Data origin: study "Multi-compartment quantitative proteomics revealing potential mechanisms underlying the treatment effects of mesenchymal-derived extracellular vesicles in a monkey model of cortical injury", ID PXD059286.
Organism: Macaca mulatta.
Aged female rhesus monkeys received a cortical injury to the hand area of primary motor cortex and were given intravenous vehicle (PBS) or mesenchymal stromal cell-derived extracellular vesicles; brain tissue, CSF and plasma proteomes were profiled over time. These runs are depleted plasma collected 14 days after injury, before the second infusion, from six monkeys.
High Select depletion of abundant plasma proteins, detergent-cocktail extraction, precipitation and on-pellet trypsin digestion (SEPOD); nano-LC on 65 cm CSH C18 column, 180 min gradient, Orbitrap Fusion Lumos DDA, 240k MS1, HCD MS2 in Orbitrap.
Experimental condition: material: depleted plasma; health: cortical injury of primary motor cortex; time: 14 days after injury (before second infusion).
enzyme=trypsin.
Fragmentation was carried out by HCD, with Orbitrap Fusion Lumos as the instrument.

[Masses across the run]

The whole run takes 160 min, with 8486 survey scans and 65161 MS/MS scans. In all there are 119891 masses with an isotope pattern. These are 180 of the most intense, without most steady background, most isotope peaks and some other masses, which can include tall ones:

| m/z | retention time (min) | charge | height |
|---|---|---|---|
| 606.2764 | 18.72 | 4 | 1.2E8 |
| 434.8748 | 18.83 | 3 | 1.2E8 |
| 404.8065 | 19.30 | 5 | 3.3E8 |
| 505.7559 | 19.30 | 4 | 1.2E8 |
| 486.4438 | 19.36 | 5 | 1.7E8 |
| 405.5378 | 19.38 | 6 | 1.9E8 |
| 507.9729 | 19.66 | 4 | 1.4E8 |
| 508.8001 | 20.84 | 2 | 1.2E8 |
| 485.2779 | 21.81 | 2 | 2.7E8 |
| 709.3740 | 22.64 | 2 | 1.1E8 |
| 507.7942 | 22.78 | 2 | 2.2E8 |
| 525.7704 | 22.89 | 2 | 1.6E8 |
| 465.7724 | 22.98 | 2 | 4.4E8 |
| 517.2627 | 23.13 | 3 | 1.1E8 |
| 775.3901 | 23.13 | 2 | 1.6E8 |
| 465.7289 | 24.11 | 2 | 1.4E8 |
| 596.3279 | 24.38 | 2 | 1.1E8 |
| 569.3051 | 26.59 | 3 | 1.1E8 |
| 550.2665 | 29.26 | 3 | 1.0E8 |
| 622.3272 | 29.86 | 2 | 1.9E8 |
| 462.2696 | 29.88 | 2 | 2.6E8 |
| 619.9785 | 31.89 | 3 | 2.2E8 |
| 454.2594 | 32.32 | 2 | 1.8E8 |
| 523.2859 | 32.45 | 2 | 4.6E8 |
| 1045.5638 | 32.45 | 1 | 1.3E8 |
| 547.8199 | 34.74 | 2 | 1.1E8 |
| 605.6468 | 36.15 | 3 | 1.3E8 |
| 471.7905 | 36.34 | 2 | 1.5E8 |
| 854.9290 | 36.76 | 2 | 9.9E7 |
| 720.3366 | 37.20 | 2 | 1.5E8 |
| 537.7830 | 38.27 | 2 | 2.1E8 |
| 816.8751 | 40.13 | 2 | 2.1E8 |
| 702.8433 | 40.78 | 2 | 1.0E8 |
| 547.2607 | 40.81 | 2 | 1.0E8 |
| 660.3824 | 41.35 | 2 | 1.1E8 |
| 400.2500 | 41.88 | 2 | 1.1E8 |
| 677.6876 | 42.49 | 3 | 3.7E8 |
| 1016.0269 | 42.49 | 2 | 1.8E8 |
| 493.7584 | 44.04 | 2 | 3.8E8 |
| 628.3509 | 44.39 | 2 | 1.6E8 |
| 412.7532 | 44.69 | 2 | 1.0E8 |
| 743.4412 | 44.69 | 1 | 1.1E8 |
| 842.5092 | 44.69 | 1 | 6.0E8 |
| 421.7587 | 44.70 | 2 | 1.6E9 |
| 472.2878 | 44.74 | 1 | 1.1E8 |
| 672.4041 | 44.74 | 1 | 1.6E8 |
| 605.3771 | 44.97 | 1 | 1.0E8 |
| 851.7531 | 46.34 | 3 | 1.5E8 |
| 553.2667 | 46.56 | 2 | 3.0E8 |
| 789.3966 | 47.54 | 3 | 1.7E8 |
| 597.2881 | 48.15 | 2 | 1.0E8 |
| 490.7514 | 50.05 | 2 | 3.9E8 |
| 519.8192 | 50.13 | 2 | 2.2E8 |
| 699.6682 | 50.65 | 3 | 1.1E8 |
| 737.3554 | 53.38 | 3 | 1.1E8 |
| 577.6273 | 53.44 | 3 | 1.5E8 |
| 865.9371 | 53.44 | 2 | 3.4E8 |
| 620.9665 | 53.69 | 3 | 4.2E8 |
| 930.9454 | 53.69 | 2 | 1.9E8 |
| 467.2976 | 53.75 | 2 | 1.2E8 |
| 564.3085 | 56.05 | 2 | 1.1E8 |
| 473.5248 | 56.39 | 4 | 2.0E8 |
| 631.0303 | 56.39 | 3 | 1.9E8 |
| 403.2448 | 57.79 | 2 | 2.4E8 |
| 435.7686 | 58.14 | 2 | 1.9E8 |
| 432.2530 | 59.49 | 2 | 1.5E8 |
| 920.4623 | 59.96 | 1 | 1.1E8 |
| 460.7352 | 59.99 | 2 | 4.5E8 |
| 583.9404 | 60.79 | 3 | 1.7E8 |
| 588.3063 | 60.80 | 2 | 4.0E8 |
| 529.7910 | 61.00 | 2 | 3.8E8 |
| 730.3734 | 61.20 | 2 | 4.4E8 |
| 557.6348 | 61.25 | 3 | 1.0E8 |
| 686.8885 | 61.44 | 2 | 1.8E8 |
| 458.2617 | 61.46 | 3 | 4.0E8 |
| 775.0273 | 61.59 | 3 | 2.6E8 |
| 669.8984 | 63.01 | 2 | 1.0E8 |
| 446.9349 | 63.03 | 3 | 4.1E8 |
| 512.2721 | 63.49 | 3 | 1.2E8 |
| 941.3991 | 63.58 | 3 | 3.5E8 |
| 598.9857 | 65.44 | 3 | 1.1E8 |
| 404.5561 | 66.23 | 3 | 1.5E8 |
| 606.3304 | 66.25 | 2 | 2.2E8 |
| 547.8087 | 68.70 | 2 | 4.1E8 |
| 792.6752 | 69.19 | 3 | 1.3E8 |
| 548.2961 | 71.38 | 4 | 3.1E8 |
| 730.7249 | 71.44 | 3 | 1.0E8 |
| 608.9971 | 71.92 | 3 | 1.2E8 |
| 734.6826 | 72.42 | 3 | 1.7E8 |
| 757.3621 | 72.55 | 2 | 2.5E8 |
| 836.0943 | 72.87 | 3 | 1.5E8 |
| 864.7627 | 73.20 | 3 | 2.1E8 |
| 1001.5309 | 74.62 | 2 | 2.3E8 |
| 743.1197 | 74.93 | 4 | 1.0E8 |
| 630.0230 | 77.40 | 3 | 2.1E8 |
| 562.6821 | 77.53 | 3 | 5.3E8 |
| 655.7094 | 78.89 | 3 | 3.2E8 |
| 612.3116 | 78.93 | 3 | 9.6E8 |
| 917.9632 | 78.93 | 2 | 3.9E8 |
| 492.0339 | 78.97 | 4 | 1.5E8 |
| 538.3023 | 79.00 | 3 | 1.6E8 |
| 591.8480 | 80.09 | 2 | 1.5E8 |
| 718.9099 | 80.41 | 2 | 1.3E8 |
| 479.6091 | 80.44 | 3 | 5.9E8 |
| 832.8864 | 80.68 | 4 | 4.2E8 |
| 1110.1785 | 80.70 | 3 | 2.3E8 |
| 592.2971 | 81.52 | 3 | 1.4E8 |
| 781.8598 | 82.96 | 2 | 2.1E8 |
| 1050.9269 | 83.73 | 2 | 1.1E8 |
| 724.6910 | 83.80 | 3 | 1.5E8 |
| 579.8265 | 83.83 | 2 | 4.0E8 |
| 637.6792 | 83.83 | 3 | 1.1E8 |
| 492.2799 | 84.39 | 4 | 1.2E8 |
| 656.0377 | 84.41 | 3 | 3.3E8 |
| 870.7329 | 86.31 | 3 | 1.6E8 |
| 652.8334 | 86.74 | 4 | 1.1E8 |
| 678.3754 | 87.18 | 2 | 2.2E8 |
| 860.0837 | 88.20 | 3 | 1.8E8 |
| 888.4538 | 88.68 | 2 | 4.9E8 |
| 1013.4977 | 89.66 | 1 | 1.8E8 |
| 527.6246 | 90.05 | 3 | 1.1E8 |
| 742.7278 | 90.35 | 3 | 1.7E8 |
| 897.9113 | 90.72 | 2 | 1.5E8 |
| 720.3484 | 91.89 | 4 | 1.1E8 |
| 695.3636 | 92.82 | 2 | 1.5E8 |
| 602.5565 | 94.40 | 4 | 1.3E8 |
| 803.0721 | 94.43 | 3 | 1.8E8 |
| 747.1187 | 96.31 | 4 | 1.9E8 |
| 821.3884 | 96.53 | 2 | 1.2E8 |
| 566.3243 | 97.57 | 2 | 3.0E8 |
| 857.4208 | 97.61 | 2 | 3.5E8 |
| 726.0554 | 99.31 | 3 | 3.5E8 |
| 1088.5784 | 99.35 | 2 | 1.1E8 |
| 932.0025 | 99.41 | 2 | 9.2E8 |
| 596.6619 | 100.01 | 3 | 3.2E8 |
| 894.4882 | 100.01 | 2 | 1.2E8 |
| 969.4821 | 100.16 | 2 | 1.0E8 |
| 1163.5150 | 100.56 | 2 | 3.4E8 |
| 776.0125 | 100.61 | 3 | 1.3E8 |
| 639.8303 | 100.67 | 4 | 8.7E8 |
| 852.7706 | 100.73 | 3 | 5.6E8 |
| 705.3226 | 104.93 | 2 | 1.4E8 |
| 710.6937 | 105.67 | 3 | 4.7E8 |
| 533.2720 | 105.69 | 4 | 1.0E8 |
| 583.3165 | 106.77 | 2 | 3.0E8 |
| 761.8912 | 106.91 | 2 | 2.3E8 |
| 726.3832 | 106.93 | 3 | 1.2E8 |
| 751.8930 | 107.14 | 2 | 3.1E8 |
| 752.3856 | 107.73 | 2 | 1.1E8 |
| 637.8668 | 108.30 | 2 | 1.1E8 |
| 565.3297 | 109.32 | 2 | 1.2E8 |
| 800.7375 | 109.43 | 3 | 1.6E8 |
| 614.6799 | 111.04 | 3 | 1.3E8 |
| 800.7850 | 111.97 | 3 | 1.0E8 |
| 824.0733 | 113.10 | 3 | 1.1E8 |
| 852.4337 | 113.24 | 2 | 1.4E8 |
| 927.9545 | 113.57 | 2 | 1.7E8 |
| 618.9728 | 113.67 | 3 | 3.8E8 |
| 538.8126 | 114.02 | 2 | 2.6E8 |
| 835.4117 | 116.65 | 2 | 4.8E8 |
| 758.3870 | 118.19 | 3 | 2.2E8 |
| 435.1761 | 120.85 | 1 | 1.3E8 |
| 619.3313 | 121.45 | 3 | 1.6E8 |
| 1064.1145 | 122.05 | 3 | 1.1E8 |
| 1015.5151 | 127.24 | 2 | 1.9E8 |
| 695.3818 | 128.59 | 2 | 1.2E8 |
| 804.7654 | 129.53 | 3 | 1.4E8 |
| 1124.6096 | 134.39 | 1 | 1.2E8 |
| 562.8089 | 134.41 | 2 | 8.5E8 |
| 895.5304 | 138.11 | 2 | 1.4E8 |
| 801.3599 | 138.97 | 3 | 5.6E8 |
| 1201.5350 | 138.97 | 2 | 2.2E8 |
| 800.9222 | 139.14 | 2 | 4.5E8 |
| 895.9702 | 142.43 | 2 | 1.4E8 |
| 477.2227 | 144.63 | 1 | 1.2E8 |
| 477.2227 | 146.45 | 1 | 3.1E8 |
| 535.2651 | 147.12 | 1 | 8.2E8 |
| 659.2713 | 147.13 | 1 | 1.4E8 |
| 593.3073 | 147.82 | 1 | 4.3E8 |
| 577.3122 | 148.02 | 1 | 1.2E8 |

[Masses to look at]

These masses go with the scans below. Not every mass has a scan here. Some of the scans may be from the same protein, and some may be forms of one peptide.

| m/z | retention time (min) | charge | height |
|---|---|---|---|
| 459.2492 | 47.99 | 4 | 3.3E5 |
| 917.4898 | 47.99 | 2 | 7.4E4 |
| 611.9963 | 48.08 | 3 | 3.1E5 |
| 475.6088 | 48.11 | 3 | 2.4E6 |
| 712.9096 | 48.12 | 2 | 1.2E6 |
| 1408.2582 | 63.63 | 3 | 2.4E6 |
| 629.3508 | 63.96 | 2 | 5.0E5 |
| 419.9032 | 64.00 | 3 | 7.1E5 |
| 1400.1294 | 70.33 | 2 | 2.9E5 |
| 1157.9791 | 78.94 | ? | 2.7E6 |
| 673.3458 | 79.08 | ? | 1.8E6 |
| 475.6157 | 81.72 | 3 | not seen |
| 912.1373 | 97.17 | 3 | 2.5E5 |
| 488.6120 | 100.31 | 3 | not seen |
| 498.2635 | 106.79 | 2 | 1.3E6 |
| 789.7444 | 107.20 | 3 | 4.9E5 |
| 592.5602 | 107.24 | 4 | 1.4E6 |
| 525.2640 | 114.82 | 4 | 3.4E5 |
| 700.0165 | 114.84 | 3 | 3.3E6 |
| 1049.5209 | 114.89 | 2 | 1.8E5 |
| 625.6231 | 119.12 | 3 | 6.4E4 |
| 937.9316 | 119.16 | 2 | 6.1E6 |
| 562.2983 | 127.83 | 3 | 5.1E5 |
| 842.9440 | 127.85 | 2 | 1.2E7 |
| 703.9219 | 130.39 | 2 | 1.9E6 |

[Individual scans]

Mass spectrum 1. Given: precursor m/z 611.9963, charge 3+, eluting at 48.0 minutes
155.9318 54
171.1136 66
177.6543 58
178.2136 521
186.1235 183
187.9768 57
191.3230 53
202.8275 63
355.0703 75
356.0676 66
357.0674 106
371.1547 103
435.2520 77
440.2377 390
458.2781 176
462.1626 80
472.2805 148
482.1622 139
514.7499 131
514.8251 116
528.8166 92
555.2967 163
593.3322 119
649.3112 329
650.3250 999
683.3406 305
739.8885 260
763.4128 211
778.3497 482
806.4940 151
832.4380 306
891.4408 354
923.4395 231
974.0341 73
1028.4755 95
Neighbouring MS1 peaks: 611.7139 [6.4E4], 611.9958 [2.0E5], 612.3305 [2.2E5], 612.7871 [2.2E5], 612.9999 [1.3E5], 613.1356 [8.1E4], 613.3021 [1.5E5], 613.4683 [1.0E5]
Ion assignments: 649.3112 is y6+ | 778.3497 is y7+ +E | 891.4408 is y8+ +L | 1028.4755 is y9+ +H | 514.7499 is y9++ | 683.3406 is y12++ +HSL | 739.8885 is y13++ +L | 832.4380 is y15++ +GK | 555.2967 is y15+++ | 171.1136 is b2+ +GL | 806.4940 is b8+ | 472.2805 is b9++ +H | 528.8166 is b10++ +L | 593.3322 is b11++ +E | 186.1235 is GK internal
Best candidate: GLGKLHSLHLEGSC[+57.0215]LGR [90%]
Source protein: Insulin-like growth factor-binding protein complex acid labile subunit (IGFALS, F6Y7Q4)

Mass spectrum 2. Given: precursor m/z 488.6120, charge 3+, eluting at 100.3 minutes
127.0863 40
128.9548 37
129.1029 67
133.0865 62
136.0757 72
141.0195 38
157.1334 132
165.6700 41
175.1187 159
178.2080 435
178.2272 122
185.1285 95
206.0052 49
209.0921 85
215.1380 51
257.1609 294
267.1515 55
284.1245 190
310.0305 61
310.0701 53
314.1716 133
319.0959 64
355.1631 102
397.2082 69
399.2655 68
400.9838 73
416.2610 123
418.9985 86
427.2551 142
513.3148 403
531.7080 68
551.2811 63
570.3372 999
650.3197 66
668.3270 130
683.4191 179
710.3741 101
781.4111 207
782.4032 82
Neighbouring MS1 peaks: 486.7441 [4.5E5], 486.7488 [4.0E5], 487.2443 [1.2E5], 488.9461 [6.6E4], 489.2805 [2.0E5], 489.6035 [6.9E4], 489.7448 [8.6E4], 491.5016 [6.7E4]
Ion assignments: 175.1187 is y1+ +R | 416.2610 is y3+ +LQ | 513.3148 is y4+ +P | 257.1609 is y4++ | 570.3372 is y5+ +G | 683.4191 is y6+ +L | 185.1285 is b2+ +LA | 314.1716 is b3+ +E | 427.2551 is b4+ +L | 710.3741 is b7+ +PAD | 781.4111 is b8+ +A | 157.1334 is a2+ | 284.1245 is PAD internal | 355.1631 is PADA internal | 397.2082 is LPAD internal
Best candidate: LAELPADALGPLQR [99%]
Source protein: Insulin-like growth factor-binding protein complex acid labile subunit (IGFALS, F6Y7Q4)

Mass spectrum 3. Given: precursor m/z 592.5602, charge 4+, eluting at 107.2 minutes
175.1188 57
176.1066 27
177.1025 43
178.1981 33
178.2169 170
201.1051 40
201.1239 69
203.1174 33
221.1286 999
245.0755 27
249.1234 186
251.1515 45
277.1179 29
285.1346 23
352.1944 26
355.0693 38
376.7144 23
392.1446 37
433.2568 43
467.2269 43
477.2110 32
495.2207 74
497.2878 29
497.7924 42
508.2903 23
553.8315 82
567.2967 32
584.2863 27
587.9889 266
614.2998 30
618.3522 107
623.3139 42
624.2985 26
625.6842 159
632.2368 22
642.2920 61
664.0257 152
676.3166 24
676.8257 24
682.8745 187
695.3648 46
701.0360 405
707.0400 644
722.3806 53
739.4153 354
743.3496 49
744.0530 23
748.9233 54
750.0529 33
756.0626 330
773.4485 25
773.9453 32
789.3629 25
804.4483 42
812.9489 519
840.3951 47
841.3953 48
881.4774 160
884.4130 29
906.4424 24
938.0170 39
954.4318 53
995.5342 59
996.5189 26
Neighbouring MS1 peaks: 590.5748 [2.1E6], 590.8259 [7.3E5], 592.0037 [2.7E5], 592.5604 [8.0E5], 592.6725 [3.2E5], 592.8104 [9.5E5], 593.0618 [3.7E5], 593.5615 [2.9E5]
Ion assignments: 175.1188 is y1+ +R | 376.7144 is y6++ | 433.2568 is y7++ +L | 497.2878 is y8++ +Q | 553.8315 is y9++ +L | 618.3522 is y10++ +E | 682.8745 is y11++ +E | 739.4153 is y12++ +L | 812.9489 is y13++ +F | 881.4774 is y14++ +H | 587.9889 is y14+++ | 938.0170 is y15++ +L | 625.6842 is y15+++ | 995.5342 is y16++ +D | 664.0257 is y16+++ | 707.0400 is y17+++ +E | 756.0626 is y18+++ +F | 567.2967 is y18++++ | 249.1234 is b2+ +TF | 221.1286 is a2+ | 245.0755 is ED internal | 251.1515 is LH internal | 277.1179 is FE internal | 285.1346 is HF internal | 392.1446 is FED internal | 495.2207 is EDLH internal
Best candidate: TFEDLHFLEELQLGHNRIR [99%]
Source protein: Insulin-like growth factor-binding protein complex acid labile subunit (IGFALS, F6Y7Q4)

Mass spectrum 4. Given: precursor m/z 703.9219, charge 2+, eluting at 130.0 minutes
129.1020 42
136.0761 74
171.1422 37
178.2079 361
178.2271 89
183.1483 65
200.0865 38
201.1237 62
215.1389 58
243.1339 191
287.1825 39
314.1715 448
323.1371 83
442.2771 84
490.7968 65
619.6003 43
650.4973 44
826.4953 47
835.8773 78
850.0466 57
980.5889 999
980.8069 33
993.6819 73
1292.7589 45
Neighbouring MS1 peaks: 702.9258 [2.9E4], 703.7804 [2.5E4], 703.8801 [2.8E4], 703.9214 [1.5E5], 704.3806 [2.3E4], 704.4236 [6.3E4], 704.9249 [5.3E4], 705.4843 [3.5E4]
Ion assignments: 442.2771 is y4+ | 980.5889 is y10+ | 490.7968 is y10++ | 243.1339 is b2+ +LE | 314.1715 is b3+ +A | 215.1389 is a2+ | 201.1237 is SL internal
Best candidate: LEALPGSLLAPLGR [90%]
Source protein: Insulin-like growth factor-binding protein complex acid labile subunit (IGFALS, F6Y7Q4)

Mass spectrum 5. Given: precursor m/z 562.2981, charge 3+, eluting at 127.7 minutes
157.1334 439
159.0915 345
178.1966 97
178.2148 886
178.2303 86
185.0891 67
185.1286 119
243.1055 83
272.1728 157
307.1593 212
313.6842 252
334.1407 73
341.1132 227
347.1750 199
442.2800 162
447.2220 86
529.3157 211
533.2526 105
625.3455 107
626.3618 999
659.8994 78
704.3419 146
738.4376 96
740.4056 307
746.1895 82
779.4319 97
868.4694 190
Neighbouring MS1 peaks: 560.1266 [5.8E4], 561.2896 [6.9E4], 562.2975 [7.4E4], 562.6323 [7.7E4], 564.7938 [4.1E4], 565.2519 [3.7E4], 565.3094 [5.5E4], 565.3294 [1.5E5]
Ion assignments: 272.1728 is y2+ +PR | 442.2800 is y4+ +AV | 529.3157 is y5+ +S | 626.3618 is y6+ +P | 313.6842 is y6++ | 740.4056 is y7+ +N | 868.4694 is y8+ +Q | 185.1286 is b2+ +AL | 704.3419 is b6+ | 157.1334 is a2+ | 334.1407 is DFA internal | 447.2220 is DFAL internal | 159.0915 is imm W
Best candidate: ALWDFALQNPSAVPR [99%]
Source protein: Insulin-like growth factor-binding protein complex acid labile subunit (IGFALS, F6Y7Q4)

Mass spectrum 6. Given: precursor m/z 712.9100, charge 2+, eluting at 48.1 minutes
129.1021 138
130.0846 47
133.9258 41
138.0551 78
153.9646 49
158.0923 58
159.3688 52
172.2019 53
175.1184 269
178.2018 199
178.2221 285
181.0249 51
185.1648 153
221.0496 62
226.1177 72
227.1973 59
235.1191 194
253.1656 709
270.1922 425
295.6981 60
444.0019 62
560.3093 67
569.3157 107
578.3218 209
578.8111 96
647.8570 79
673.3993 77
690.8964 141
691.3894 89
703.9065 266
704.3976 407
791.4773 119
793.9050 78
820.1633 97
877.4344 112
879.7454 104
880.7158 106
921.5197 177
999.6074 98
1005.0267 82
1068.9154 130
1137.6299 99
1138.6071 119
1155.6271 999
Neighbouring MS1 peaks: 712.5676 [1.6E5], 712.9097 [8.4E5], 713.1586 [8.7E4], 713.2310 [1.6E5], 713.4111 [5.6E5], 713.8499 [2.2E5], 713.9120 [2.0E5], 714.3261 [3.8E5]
Ion assignments: 175.1184 is y1+ +R | 673.3993 is y7+ | 921.5197 is y9+ +TF | 1155.6271 is y11+ +PH | 578.3218 is y11++ | 270.1922 is b2+ +IR | 1137.6299 is b11+ | 569.3157 is b11++ | 158.0923 is y1-NH3+ | 1138.6071 is y11-NH3+ | 647.8570 is y12-NH3++ | 253.1656 is b2-NH3+ | 560.3093 is b11-H2O++ | 703.9065 is precursor-H2O++ | 704.3976 is precursor-NH3++ | 235.1191 is PH internal
Best candidate: IRPHTFAGLSGLR [90%]
Source protein: Insulin-like growth factor-binding protein complex acid labile subunit (IGFALS, F6Y7Q4)

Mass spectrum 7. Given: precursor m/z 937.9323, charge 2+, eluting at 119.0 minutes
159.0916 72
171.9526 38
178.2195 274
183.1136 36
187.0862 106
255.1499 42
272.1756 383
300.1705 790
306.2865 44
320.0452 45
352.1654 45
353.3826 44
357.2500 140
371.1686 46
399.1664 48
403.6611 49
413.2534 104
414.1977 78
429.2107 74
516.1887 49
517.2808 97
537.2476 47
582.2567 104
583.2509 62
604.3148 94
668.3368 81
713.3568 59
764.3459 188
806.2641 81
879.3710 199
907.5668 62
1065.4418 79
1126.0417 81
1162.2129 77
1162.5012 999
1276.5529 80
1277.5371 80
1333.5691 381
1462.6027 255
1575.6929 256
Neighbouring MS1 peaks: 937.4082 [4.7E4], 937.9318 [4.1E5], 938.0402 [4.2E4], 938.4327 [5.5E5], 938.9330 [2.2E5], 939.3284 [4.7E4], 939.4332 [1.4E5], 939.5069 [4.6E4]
Ion assignments: 357.2500 is y3+ +PLK | 517.2808 is y4+ +C[+57.0215] | 604.3148 is y5+ +S | 764.3459 is y6+ +C[+57.0215] | 879.3710 is y7+ +D | 1065.4418 is y8+ +W | 1162.5012 is y9+ +P | 1276.5529 is y10+ +N | 1333.5691 is y11+ +G | 1462.6027 is y12+ +E | 1575.6929 is y13+ +L | 300.1705 is b2+ +LW | 413.2534 is b3+ +L | 713.3568 is b6+ +EGN | 272.1756 is a2+ | 399.1664 is PWD internal | 414.1977 is LEGN internal | 429.2107 is WLE internal | 806.2641 is PWDC[+57.0215]SC[+57.0215] internal | 159.0916 is imm W
Best candidate: LWLEGNPWDC[+57.0215]SC[+57.0215]PLK [99%]
Source protein: Insulin-like growth factor-binding protein complex acid labile subunit (IGFALS, F6Y7Q4)

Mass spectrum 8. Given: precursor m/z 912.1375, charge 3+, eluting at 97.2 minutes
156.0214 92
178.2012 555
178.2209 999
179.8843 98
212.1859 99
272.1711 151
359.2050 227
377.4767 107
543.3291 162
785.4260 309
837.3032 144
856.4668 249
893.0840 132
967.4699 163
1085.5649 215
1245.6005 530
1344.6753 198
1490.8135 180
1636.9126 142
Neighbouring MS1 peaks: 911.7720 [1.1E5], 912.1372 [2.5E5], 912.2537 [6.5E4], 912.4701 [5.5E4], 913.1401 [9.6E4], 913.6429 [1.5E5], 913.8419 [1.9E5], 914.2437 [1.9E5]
Ion assignments: 272.1711 is y2+ +PR | 359.2050 is y3+ +S | 543.3291 is y5+ +LA | 785.4260 is y8+ +GGQ | 856.4668 is y9+ +A | 1085.5649 is y11+ +TQ | 1245.6005 is y12+ +C[+57.0215] | 1344.6753 is y13+ +V
Best candidate: TAGFVKPFTEAQLVC[+57.0215]TQAGGQLASPR [90%]
Source protein: Pulmonary surfactant-associated protein D (SFTPD, Q1PBC5)

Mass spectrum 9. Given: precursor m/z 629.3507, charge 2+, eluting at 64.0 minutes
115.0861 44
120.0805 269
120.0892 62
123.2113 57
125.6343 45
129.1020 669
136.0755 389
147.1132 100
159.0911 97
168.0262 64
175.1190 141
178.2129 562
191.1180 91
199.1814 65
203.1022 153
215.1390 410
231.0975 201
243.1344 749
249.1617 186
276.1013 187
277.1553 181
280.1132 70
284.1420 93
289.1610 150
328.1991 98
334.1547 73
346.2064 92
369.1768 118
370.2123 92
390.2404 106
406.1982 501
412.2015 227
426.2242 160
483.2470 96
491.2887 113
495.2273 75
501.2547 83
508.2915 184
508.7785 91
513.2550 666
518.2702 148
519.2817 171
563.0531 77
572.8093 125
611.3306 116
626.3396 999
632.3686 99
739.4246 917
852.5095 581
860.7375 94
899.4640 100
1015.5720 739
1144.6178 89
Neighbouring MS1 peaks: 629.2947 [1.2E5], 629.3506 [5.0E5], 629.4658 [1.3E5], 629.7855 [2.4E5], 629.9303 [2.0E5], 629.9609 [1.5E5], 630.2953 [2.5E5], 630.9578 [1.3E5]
Ion assignments: 175.1190 is y1+ +R | 289.1610 is y2+ +N | 426.2242 is y3+ +H | 513.2550 is y4+ +S | 626.3396 is y5+ +L | 739.4246 is y6+ +L | 370.2123 is y6++ | 852.5095 is y7+ +L | 1015.5720 is y8+ +Y | 508.2915 is y8++ | 1144.6178 is y9+ +E | 572.8093 is y9++ | 243.1344 is b2+ +LE | 406.1982 is b3+ +Y | 519.2817 is b4+ +L | 632.3686 is b5+ +L | 215.1390 is a2+ | 491.2887 is a4+ | 249.1617 is YL-CO internal | 277.1553 is YL internal | 390.2404 is YLL internal | 136.0755 is imm Y
Best candidate: LEYLLLSHNR [99%]
Source protein: Insulin-like growth factor-binding protein complex acid labile subunit (IGFALS, F6Y7Q4)

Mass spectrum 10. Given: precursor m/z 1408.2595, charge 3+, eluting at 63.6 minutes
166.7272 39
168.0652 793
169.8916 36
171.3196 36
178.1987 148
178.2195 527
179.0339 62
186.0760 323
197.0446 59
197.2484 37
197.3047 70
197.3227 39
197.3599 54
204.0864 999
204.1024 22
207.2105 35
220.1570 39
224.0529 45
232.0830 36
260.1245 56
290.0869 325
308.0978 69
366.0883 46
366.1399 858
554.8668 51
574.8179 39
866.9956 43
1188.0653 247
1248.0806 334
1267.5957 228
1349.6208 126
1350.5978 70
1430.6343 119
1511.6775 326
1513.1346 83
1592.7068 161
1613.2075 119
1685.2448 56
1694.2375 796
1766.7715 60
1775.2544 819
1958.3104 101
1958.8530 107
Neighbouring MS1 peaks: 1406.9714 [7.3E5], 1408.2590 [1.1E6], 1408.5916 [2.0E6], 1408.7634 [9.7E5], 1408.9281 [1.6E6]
Ion assignments: nothing assigned
Best candidate: not identified

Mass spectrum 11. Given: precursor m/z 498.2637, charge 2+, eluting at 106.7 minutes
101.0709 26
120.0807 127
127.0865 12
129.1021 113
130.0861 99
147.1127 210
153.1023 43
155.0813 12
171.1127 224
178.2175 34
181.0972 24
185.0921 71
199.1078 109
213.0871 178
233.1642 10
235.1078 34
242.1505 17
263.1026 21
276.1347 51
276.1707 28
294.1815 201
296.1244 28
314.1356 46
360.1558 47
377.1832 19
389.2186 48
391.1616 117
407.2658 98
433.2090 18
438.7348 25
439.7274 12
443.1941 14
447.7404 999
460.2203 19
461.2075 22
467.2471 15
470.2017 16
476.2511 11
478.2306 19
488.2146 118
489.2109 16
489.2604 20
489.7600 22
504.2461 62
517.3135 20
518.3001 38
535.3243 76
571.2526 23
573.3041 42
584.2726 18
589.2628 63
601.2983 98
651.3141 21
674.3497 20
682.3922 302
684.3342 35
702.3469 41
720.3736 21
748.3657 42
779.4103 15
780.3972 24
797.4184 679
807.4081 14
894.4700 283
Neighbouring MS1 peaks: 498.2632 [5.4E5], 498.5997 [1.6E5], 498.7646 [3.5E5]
Ion assignments: 147.1127 is y1+ +K | 294.1815 is y2+ +F | 407.2658 is y3+ +L | 535.3243 is y4+ +Q | 185.0921 is b2+ +SP | 461.2075 is b4+ +FE | 589.2628 is b5+ +Q | 702.3469 is b6+ +L | 129.1021 is y1-H2O+ | 130.0861 is y1-NH3+ | 276.1707 is y2-H2O+ | 517.3135 is y4-H2O+ | 518.3001 is y4-NH3+ | 443.1941 is b4-H2O+ | 571.2526 is b5-H2O+ | 684.3342 is b6-H2O+ | 433.2090 is a4+ | 674.3497 is a6+ | 489.2604 is precursor-H2O++ | 389.2186 is QLF internal | 101.0709 is imm Q | 120.0807 is imm F | 489.7600 is precursor-H2O++ isotope
Best candidate: SPFEQLFK [25%]; alternatively SPEFQFLK [15%]; alternatively SPFEQFLK [10%]; alternatively another sequence or form [50%]
The peaks leave doubt about the order of one residue pair.

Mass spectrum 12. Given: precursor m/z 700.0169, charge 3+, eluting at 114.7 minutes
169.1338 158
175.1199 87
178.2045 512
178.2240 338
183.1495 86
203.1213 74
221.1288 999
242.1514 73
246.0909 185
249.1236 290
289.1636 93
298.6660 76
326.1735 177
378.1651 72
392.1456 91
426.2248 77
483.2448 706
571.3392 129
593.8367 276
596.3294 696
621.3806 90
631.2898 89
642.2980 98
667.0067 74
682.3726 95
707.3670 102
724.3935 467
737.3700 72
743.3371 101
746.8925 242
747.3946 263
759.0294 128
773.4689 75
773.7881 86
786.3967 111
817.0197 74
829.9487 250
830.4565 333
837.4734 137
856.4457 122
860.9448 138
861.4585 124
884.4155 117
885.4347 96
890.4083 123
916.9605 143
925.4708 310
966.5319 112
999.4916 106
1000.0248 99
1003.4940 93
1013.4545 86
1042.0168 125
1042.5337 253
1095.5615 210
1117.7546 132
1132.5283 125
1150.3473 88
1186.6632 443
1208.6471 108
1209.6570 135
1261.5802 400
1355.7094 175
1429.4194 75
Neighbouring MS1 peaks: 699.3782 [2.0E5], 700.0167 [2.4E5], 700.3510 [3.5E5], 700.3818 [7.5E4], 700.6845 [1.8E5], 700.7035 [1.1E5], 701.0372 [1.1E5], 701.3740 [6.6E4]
Compared with scan 3, this peptide measures about 269.18 Da lighter. Recurring here: that scan's b2+ and y1+. Shifted by that mass, divided by the ion's charge: that scan's y7++ to 298.6660 (y5++ here), y14++ to 746.8925 (y12++ here), y16++ to 860.9448 (y14++ here).
Ion assignments: 175.1199 is y1+ +R | 289.1636 is y2+ +N | 426.2248 is y3+ +H | 483.2448 is y4+ +G | 596.3294 is y5+ +L | 298.6660 is y5++ | 724.3935 is y6+ +Q | 837.4734 is y7+ +L | 966.5319 is y8+ +E | 1095.5615 is y9+ +E | 1208.6471 is y10+ +L | 1355.7094 is y11+ +F | 746.8925 is y12++ +H | 860.9448 is y14++ +DL | 925.4708 is y15++ +E | 249.1236 is b2+ +TF | 378.1651 is b3+ +E | 743.3371 is b6+ +DLH | 890.4083 is b7+ +F | 1003.4940 is b8+ +L | 1132.5283 is b9+ +E | 1261.5802 is b10+ +E | 631.2898 is b10++ | 707.3670 is y6-NH3+ | 916.9605 is y15-NH3++ | 221.1288 is a2+ | 242.1514 is LQ internal | 392.1456 is FED internal | 747.3946 is y12++ isotope | 1209.6570 is y10+ isotope
Best candidate: TFEDLHFLEELQLGHNR [99%]
Source protein: Insulin-like growth factor-binding protein complex acid labile subunit (IGFALS, F6Y7Q4)

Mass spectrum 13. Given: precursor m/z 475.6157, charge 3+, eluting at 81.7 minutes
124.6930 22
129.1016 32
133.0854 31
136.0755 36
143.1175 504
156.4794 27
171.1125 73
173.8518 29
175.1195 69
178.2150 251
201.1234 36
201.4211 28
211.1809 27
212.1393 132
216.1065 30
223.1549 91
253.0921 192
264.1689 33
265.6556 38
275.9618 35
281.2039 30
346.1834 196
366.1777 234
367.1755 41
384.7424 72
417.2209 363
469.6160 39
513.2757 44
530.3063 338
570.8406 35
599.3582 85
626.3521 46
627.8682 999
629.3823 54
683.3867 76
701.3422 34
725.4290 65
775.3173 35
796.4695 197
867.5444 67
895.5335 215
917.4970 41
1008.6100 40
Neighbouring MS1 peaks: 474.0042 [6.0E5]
Ion assignments: 175.1195 is y1+ +R | 346.1834 is y3+ +GN | 417.2209 is y4+ +A | 530.3063 is y5+ +L | 265.6556 is y5++ | 629.3823 is y6+ +V | 570.8406 is y10++ | 599.3582 is y11++ +G | 627.8682 is y12++ +G | 171.1125 is b2+ +GL | 683.3867 is b7+ | 796.4695 is b8+ +L | 895.5335 is b9+ +V | 1008.6100 is b10+ +L | 513.2757 is y5-NH3+ | 725.4290 is y7-NH3+ | 143.1175 is a2+ | 867.5444 is a9+ | 469.6160 is precursor-H2O+++
Best candidate: GLGGLRELVLAGNR [99%]
Source protein: Insulin-like growth factor-binding protein complex acid labile subunit (IGFALS, F6Y7Q4)

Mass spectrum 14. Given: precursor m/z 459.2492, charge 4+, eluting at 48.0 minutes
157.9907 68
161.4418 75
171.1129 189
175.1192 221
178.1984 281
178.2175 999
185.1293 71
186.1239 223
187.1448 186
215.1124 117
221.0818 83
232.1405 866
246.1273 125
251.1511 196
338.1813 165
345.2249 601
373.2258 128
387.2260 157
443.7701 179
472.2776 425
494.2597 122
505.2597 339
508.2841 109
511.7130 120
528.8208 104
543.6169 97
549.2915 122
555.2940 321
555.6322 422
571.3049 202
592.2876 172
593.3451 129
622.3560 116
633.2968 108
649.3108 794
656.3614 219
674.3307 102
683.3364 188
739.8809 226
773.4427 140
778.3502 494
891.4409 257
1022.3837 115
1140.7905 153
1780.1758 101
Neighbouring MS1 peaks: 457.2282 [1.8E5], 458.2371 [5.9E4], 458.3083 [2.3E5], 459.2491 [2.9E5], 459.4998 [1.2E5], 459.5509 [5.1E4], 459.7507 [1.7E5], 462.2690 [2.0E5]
Same neutral mass as scan 1, at another charge and at about the same time. Shared peaks include scan 1's b10++, b11++, y6+, y7+, y8+, y12++, y13++ and y15+++.
Ion assignments: 175.1192 is y1+ +R | 232.1405 is y2+ +G | 345.2249 is y3+ +L | 505.2597 is y4+ +C[+57.0215] | 592.2876 is y5+ +S | 649.3108 is y6+ +G | 778.3502 is y7+ +E | 891.4409 is y8+ +L | 683.3364 is y12++ | 739.8809 is y13++ +L | 555.2940 is y15+++ +GK | 171.1129 is b2+ +GL | 472.2776 is b9++ | 528.8208 is b10++ +L | 593.3451 is b11++ +E | 215.1124 is y2-NH3+ | 674.3307 is y12-H2O++ | 656.3614 is b13-H2O++ | 186.1239 is GK internal | 251.1511 is LH internal | 338.1813 is LHS internal | 555.6322 is y15+++ isotope
Best candidate: GLGKLHSLHLEGSC[+57.0215]LGR [99%]
Source protein: Insulin-like growth factor-binding protein complex acid labile subunit (IGFALS, F6Y7Q4)

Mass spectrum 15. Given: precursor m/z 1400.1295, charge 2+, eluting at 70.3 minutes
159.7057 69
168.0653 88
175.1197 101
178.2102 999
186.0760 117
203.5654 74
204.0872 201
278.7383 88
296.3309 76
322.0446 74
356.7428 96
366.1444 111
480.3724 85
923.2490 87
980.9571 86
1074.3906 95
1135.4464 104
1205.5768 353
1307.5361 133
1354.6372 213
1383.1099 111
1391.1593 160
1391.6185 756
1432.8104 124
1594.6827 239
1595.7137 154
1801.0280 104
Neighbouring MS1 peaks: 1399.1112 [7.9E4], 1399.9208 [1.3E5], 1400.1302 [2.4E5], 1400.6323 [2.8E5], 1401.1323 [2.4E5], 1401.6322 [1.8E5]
Ion assignments: nothing assigned
Best candidate: unassigned

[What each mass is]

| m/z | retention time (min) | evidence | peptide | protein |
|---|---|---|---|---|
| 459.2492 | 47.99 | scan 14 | GLGKLHSLHLEGSC[+57.0215]LGR | IGFALS |
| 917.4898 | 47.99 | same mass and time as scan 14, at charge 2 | GLGKLHSLHLEGSC[+57.0215]LGR | IGFALS |
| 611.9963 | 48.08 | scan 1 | GLGKLHSLHLEGSC[+57.0215]LGR | IGFALS |
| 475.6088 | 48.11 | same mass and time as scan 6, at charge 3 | IRPHTFAGLSGLR | IGFALS |
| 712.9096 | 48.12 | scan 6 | IRPHTFAGLSGLR | IGFALS |
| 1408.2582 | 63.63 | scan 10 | unknown | - |
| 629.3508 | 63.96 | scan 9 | LEYLLLSHNR | IGFALS |
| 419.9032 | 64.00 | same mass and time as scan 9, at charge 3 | LEYLLLSHNR | IGFALS |
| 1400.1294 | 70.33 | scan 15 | unknown | - |
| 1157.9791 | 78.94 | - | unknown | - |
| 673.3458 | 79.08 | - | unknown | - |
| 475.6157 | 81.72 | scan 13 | GLGGLRELVLAGNR | IGFALS |
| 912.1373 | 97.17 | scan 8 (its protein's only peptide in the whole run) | TAGFVKPFTEAQLVC[+57.0215]TQAGGQLASPR | SFTPD (rests on one peptide) |
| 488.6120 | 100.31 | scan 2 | LAELPADALGPLQR | IGFALS |
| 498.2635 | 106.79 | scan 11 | SPFEQLFK (only a guess) | - |
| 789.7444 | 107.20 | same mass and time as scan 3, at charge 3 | TFEDLHFLEELQLGHNRIR | IGFALS |
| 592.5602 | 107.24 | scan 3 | TFEDLHFLEELQLGHNRIR | IGFALS |
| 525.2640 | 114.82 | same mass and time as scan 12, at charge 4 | TFEDLHFLEELQLGHNR | IGFALS |
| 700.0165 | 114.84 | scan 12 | TFEDLHFLEELQLGHNR | IGFALS |
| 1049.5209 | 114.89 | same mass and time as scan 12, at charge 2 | TFEDLHFLEELQLGHNR | IGFALS |
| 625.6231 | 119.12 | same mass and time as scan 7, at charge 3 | LWLEGNPWDC[+57.0215]SC[+57.0215]PLK | IGFALS |
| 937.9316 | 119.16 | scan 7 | LWLEGNPWDC[+57.0215]SC[+57.0215]PLK | IGFALS |
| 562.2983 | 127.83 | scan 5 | ALWDFALQNPSAVPR | IGFALS |
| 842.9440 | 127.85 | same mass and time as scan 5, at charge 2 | ALWDFALQNPSAVPR | IGFALS |
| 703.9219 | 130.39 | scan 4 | LEALPGSLLAPLGR | IGFALS |

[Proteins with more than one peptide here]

- Scans 1, 2, 3, 4, 5, 6, 7, 9, 12, 13 and 14: 10 peptides of Insulin-like growth factor-binding protein complex acid labile subunit (IGFALS, F6Y7Q4). These scans cover residues 190-203, 307-325, 382-411, 458-481, 492-505 and 529-558 of its 603 residues.